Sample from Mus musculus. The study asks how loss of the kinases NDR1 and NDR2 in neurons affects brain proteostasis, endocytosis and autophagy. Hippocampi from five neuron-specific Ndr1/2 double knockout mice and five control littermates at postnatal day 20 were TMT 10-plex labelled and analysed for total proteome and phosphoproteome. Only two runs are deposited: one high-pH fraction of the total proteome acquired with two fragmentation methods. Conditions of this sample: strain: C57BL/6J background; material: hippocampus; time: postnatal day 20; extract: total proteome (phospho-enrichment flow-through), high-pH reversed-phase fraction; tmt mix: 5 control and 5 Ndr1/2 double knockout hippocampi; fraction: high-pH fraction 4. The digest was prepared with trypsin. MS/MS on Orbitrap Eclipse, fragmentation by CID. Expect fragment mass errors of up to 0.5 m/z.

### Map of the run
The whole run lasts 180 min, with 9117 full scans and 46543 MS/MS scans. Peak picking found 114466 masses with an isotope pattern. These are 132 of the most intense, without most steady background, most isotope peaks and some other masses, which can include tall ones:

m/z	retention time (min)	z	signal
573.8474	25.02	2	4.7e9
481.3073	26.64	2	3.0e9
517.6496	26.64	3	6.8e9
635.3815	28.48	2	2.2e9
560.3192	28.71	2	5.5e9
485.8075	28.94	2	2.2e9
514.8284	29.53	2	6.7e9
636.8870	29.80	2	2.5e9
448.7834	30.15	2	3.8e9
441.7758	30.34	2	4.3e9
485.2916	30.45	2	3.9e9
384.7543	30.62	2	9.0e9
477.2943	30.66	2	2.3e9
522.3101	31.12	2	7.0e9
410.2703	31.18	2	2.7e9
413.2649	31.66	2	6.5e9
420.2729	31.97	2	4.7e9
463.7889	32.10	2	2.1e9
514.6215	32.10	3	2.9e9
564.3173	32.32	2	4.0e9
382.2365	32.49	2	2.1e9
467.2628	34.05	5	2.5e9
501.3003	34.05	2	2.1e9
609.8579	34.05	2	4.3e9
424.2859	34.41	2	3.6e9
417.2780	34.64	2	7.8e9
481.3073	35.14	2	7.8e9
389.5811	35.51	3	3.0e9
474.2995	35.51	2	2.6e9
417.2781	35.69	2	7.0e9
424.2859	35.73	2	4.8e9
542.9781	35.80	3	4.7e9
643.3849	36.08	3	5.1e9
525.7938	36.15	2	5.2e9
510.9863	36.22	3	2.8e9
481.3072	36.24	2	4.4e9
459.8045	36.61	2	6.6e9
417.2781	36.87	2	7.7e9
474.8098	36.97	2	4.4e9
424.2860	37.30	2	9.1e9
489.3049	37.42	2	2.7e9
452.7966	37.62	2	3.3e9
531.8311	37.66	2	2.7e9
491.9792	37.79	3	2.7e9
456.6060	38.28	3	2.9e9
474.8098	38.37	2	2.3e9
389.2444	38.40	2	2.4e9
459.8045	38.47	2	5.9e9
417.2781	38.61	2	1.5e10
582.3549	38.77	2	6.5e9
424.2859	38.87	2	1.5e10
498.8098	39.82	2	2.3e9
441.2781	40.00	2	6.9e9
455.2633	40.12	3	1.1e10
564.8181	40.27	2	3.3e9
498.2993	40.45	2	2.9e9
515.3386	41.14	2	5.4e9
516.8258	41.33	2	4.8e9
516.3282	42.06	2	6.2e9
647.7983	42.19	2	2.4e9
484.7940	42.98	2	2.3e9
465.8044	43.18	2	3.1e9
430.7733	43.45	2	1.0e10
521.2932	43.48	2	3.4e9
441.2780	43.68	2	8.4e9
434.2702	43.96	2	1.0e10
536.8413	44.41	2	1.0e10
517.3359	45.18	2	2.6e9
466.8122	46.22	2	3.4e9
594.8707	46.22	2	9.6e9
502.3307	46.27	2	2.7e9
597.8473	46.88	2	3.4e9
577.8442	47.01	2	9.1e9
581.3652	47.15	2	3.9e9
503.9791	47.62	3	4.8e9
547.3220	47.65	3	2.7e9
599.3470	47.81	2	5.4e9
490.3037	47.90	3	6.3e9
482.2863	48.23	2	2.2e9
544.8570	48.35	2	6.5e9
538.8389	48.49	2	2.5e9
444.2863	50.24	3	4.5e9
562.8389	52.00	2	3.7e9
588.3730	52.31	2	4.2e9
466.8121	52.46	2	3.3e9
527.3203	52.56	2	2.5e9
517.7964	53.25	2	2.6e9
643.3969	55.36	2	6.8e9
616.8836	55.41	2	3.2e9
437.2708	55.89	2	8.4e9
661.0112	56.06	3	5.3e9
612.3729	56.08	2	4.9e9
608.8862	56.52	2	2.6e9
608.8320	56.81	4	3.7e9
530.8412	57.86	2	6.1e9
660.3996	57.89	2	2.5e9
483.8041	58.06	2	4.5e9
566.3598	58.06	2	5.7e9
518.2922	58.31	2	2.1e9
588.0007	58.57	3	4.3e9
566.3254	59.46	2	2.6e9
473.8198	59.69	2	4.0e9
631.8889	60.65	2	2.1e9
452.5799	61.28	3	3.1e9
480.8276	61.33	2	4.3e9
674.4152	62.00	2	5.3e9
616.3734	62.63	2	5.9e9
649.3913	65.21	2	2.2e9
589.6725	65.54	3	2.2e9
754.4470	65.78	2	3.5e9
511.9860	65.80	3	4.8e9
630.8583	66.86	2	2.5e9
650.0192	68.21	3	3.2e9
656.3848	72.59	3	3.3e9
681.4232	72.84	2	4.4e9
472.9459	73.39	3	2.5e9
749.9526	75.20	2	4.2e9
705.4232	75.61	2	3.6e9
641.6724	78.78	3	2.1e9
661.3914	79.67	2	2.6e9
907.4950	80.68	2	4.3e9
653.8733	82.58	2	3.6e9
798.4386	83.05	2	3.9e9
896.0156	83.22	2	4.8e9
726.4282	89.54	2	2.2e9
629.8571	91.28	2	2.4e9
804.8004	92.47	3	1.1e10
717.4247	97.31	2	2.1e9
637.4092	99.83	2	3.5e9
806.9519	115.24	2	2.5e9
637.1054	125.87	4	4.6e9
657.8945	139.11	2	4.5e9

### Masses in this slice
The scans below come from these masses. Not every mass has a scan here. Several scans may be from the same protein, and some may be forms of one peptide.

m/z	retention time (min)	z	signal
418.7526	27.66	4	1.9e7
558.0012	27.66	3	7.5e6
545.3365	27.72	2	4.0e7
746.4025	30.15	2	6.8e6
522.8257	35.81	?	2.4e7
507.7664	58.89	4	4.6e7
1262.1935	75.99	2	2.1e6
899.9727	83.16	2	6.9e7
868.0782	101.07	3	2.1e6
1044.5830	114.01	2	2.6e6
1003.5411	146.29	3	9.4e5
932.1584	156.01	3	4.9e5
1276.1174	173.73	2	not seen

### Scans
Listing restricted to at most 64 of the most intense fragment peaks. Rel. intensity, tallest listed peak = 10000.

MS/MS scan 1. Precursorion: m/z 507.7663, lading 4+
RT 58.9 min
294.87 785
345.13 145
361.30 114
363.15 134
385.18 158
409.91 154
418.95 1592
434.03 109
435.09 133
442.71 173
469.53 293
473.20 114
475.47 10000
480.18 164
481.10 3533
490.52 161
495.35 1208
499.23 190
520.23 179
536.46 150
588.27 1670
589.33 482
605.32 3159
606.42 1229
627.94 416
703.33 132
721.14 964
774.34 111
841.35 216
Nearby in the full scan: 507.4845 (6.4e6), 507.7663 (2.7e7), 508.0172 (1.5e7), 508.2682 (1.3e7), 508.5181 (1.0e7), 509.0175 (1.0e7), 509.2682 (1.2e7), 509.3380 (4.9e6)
Top candidate: [TMT6plex]-LFDLRDQHADPQTSR
ID confidence: 99%
From: RasGAP-activating-like protein 1 (Rasal1, Q9Z268)
Assignments:
294.87 y5 2+
418.95 b8 3+
475.47 y12 3+
481.10 b10 3+
495.35 b6 2+
588.27 y5
589.33 y5 iso1
605.32 b3
606.42 b3 iso1
627.94 b8 2+
721.14 b10 2+
774.34 y7

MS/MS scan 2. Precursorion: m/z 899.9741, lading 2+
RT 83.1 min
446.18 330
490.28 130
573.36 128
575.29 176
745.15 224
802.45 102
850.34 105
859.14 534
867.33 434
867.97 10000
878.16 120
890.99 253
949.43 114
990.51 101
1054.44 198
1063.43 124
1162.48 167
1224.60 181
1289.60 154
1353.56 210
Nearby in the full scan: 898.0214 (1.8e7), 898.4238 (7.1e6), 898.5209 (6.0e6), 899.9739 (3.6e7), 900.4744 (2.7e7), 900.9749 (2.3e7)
Top candidate: [TMT6plex]-TDEGLGFNVM[Oxidation]GGK[TMT6plex]
ID confidence: 90%
From: Protein lin-7 homolog A (Lin7a, Q8JZS0)
Assignments:
446.18 b2
490.28 y3
745.15 b5
890.99 precursor-H2O 2+
949.43 b7
1063.43 b8
1162.48 b9
1353.56 y11

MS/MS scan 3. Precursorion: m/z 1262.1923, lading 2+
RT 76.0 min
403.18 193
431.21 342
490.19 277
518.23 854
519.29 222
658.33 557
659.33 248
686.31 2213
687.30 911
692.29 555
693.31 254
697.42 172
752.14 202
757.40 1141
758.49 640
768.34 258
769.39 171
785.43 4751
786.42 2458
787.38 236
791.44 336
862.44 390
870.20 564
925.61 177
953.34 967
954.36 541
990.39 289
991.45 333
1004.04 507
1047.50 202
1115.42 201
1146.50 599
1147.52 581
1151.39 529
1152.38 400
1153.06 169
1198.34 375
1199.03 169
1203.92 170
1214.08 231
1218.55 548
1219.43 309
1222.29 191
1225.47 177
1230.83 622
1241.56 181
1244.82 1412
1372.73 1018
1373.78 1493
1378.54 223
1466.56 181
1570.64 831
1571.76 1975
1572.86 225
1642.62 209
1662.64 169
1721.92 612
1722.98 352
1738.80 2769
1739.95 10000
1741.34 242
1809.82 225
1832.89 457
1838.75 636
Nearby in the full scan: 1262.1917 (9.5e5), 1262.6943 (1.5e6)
Top candidate: [TMT6plex]-NSSPAVPAPTPEGVQAVNTTK[TMT6plex]
ID confidence: 99%
From: Treacle protein (Tcof1, O08784)
Assignments:
403.18 a2
431.21 b2
490.19 a3
518.23 b3
519.29 b3 iso1
658.33 a5
686.31 b5
687.30 b5 iso1
692.29 y4
693.31 y4 iso1
757.40 a6
768.34 b6-NH3
785.43 b6
786.42 b6 iso1
791.44 y5
862.44 y6
953.34 b8
954.36 b8 iso1
990.39 y7
1146.50 y9
1151.39 b10
1152.38 b10 iso1
1372.73 y11
1570.64 y13
1721.92 y15-NH3
1722.98 y15-NH3 iso1
1738.80 y15

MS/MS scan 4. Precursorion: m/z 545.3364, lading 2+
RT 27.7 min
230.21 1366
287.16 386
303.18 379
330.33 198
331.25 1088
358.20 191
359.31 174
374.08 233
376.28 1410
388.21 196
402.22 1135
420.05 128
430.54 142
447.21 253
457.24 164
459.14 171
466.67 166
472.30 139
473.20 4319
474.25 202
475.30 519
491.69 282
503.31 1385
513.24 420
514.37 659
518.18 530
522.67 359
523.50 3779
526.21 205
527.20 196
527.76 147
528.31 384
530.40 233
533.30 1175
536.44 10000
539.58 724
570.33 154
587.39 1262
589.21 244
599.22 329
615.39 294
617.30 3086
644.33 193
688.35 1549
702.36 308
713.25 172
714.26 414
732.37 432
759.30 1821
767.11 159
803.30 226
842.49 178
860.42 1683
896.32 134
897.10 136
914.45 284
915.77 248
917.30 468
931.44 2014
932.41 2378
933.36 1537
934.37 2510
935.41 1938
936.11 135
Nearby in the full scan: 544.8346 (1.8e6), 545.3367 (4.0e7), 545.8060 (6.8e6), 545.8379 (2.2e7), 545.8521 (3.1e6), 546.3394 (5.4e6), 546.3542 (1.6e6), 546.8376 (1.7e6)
Top candidate: [TMT6plex]-GTSAPAK[TMT6plex]
ID confidence: 90%
From: Treacle protein (Tcof1, O08784)
Assignments:
287.16 b1
376.28 y1
402.22 y6 2+
475.30 b3
528.31 b4-H2O
536.44 precursor-H2O 2+
702.36 y5
714.26 b6

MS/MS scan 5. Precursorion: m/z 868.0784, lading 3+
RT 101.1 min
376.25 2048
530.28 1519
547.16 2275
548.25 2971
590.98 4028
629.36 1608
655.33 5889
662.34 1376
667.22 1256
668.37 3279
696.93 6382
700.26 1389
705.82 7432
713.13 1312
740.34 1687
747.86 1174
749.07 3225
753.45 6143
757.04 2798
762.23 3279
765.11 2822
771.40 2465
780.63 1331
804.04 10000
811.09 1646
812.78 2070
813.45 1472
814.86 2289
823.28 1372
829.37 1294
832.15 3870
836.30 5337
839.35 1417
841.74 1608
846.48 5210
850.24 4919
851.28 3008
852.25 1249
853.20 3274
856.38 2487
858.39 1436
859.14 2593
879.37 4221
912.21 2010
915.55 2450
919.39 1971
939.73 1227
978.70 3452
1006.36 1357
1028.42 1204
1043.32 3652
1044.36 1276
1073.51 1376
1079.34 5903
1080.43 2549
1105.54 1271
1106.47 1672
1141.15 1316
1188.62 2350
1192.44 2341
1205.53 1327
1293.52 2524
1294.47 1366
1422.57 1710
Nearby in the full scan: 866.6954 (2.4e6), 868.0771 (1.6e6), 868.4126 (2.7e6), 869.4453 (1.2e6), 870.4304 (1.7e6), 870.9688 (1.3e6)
Top candidate: [TMT6plex]-EVYQYMHETITVNGC[Carbamidomethyl]PEFR
ID confidence: 99%
From: Protein lin-7 homolog A (Lin7a, Q8JZS0)
Assignments:
548.25 y4
590.98 b7 2+
655.33 b8 2+
696.93 b9-H2O 2+
705.82 b9 2+
749.07 b4 or y18 3+
753.45 b10-H2O 2+
762.23 b10 2+
765.11 y6
780.63 y13 2+
812.78 b11 2+
879.37 y7
912.21 b5
919.39 b13 2+
1028.42 b15 2+
1043.32 b6
1044.36 b6 iso1
1079.34 y9
1080.43 y9 iso1
1141.15 b17 2+
1192.44 y10
1205.53 b18-H2O 2+
1293.52 y11
1294.47 y11 iso1
1422.57 y12

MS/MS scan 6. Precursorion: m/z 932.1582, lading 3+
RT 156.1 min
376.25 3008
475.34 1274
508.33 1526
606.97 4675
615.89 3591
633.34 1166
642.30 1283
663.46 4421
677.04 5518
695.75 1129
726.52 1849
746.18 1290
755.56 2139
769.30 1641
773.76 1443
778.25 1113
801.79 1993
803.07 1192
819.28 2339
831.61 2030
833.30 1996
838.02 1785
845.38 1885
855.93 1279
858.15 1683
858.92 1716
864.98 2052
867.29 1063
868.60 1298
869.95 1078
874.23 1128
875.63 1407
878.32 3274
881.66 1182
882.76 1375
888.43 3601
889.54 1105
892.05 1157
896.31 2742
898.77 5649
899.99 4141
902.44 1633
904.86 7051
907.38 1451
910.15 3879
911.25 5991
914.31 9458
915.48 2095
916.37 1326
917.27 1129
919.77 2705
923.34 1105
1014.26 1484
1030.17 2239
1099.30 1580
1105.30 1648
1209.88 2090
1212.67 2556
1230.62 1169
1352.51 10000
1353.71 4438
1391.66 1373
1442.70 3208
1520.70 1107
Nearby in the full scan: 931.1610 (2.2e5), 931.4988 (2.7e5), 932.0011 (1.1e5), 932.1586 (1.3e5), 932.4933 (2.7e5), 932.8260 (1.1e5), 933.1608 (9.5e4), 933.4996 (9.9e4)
Top candidate: [TMT6plex]-IEGLLC[Carbamidomethyl]DVTLVPGDGEEIFPVHR
ID confidence: 90%
From: Kelch-like protein 9 (Klhl9, Q6ZPT1)
Assignments:
508.33 y4
615.89 b9 2+
642.30 b4
677.04 y12 2+
726.52 y13 2+
755.56 b5
833.30 y15 2+
882.76 y16 2+
1014.26 b17 2+
1230.62 b9
1352.51 y12
1442.70 b11

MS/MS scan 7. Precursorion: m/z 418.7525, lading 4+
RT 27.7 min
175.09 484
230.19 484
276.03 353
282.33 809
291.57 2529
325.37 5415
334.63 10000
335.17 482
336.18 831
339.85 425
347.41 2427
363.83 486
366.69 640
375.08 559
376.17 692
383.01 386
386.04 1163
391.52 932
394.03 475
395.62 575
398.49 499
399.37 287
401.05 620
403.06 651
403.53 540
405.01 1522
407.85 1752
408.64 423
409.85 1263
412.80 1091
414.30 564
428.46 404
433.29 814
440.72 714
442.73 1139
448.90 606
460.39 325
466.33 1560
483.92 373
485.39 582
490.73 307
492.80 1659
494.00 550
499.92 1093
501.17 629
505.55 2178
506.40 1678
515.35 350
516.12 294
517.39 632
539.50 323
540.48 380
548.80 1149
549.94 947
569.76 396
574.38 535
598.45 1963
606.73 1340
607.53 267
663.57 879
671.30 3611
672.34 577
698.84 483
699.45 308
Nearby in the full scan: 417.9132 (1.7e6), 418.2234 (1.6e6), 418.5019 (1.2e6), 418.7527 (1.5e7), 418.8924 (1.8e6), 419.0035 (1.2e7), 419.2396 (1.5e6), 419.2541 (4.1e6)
Top candidate: [TMT6plex]-RK[TMT6plex]EEPGGLATR
ID confidence: 99%
From: RasGAP-activating-like protein 1 (Rasal1, Q9Z268)
Assignments:
175.09 y1
276.03 y2
336.18 y7 2+
386.04 b1 or b6 3+
405.01 b7 3+
442.73 b8 3+
466.33 b9 3+
517.39 y5
574.38 y6
606.73 b7 2+
663.57 b8 2+
671.30 y7
672.34 y7 iso1

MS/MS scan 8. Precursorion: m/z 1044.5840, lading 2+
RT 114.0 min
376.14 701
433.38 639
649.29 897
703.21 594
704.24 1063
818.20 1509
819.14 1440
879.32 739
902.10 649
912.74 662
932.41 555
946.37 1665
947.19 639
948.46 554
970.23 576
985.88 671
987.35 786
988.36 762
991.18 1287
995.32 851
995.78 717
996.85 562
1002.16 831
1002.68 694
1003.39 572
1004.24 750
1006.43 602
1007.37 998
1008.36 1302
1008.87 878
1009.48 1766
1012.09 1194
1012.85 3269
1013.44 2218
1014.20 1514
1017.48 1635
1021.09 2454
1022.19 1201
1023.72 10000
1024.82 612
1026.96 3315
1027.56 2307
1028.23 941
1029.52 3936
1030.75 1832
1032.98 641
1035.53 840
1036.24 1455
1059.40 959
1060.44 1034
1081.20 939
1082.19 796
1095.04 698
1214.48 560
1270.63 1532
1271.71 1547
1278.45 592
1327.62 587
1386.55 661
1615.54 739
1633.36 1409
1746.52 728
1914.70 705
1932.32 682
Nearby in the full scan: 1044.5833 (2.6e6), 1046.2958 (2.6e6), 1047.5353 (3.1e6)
Top candidate: [TMT6plex]-LSTGDDGALPGLISEGK[TMT6plex]
ID confidence: 99%
From: Consortin (Cnst, Q8CBC4)
Assignments:
376.14 y1
433.38 y2
649.29 y4
703.21 b5
818.20 b6
932.41 y7
946.37 b8
947.19 b8 iso1
1029.52 y8
1035.53 precursor-H2O 2+
1059.40 b9
1270.63 y11

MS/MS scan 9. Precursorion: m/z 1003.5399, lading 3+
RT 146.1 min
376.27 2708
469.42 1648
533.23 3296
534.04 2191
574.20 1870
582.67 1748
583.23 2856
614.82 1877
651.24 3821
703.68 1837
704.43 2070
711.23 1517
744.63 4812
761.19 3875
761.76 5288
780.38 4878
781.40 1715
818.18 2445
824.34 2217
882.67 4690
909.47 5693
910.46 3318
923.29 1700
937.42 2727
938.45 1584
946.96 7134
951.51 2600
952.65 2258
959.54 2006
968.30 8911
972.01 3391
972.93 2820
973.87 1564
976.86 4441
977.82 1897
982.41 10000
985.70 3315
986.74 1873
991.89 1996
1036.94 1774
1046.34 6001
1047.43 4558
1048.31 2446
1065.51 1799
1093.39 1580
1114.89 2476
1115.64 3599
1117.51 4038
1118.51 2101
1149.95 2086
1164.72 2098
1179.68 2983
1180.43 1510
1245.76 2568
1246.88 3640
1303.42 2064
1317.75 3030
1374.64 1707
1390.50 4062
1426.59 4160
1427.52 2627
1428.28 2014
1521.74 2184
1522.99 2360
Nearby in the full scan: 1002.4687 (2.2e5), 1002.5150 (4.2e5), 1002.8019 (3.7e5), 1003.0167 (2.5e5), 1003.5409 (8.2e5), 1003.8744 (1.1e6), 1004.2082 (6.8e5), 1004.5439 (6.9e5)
Top candidate: [TMT6plex]-AATTHLLQVLEDLEQAHEEFQK[TMT6plex]
ID confidence: 99%
From: RasGAP-activating-like protein 1 (Rasal1, Q9Z268)
Assignments:
376.27 y1
469.42 b7 2+
533.23 b8 2+
574.20 b4
651.24 y3
711.23 b5
761.76 b12 2+
780.38 y4
781.40 y4 iso1
818.18 b13 2+
824.34 b6
882.67 b14 2+
909.47 y5
910.46 y5 iso1
923.29 y13 2+
937.42 b7 or b15-H2O 2+
946.96 b15 2+
982.41 b16 2+
1036.94 y15 2+
1046.34 y6
1047.43 y6 iso1
1065.51 b8
1093.39 y16 2+
1114.89 b18 2+
1117.51 y7
1118.51 y7 iso1
1149.95 y17 2+
1164.72 b9
1179.68 b19 2+
1374.64 y9
1521.74 b12

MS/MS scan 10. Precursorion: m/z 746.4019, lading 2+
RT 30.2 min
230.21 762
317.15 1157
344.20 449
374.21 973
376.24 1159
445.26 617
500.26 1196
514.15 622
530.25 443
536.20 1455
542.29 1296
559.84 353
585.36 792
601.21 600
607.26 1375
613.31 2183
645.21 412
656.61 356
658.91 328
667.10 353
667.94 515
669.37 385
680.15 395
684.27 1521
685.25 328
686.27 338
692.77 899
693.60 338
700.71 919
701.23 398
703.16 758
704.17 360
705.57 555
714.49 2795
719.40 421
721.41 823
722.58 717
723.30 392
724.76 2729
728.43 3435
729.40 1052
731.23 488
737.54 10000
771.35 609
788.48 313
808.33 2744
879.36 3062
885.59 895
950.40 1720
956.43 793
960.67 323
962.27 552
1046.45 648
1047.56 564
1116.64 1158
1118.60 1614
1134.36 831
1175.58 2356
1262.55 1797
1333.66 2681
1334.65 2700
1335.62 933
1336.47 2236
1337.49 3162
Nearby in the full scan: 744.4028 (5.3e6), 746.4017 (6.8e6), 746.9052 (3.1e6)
Top candidate: [TMT6plex]-SGPAAASNAC[Carbamidomethyl]K[TMT6plex]
ID confidence: 99%
From: Consortin (Cnst, Q8CBC4)
Assignments:
317.15 b1
374.21 b2
376.24 y1
536.20 y2
542.29 b4
559.84 y9 2+
585.36 a5
607.26 y3
613.31 b5
684.27 b6
685.25 b6 iso1
721.41 y4
737.54 precursor-H2O 2+
771.35 b7
808.33 y5
879.36 y6
950.40 y7
956.43 b9
1118.60 y9
1175.58 y10

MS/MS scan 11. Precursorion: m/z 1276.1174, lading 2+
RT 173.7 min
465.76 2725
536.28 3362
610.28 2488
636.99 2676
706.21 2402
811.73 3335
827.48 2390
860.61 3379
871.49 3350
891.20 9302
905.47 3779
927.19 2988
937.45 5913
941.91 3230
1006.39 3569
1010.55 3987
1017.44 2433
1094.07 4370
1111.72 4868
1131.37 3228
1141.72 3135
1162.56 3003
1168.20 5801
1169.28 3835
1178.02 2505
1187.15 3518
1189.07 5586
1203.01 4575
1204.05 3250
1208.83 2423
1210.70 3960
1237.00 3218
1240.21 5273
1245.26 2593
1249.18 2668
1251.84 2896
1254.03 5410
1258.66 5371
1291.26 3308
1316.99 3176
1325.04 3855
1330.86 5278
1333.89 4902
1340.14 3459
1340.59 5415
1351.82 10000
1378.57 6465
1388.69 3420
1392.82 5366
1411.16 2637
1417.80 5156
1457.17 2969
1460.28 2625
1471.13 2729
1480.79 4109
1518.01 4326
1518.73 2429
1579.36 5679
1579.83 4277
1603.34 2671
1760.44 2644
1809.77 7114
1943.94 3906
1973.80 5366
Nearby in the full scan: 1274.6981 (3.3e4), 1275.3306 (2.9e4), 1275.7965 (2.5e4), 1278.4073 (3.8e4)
Top candidate: unassigned

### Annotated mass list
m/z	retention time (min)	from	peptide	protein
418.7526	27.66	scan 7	[TMT6plex]-RK[TMT6plex]EEPGGLATR	Rasal1
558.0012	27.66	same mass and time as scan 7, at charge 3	[TMT6plex]-RK[TMT6plex]EEPGGLATR	Rasal1
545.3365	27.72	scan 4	[TMT6plex]-GTSAPAK[TMT6plex]	Tcof1
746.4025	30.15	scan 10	[TMT6plex]-SGPAAASNAC[Carbamidomethyl]K[TMT6plex]	Cnst
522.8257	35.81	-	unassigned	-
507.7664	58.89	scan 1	[TMT6plex]-LFDLRDQHADPQTSR	Rasal1
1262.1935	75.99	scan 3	[TMT6plex]-NSSPAVPAPTPEGVQAVNTTK[TMT6plex]	Tcof1
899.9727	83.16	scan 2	[TMT6plex]-TDEGLGFNVM[Oxidation]GGK[TMT6plex]	Lin7a
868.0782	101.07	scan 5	[TMT6plex]-EVYQYMHETITVNGC[Carbamidomethyl]PEFR	Lin7a
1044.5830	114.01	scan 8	[TMT6plex]-LSTGDDGALPGLISEGK[TMT6plex]	Cnst
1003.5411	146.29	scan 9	[TMT6plex]-AATTHLLQVLEDLEQAHEEFQK[TMT6plex]	Rasal1
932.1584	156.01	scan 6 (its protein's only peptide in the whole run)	[TMT6plex]-IEGLLC[Carbamidomethyl]DVTLVPGDGEEIFPVHR	Klhl9 (rests on one peptide)
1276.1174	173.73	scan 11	unassigned	-

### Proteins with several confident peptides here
- Scans 1, 7 and 9: 3 peptides of RasGAP-activating-like protein 1 (Rasal1, Q9Z268). These scans cover residues 482-496, 575-585 and 776-797 of its 799 residues.
- Scans 2 and 5: 2 peptides of Protein lin-7 homolog A (Lin7a, Q8JZS0). These scans cover residues 67-85 and 114-126 of its 233 residues.
- Scans 3 and 4: 2 peptides of Treacle protein (Tcof1, O08784). These scans cover residues 378-384 and 851-871 of its 1320 residues.
- Scans 8 and 10: 2 peptides of Consortin (Cnst, Q8CBC4). These scans cover residues 376-386 and 420-436 of its 711 residues.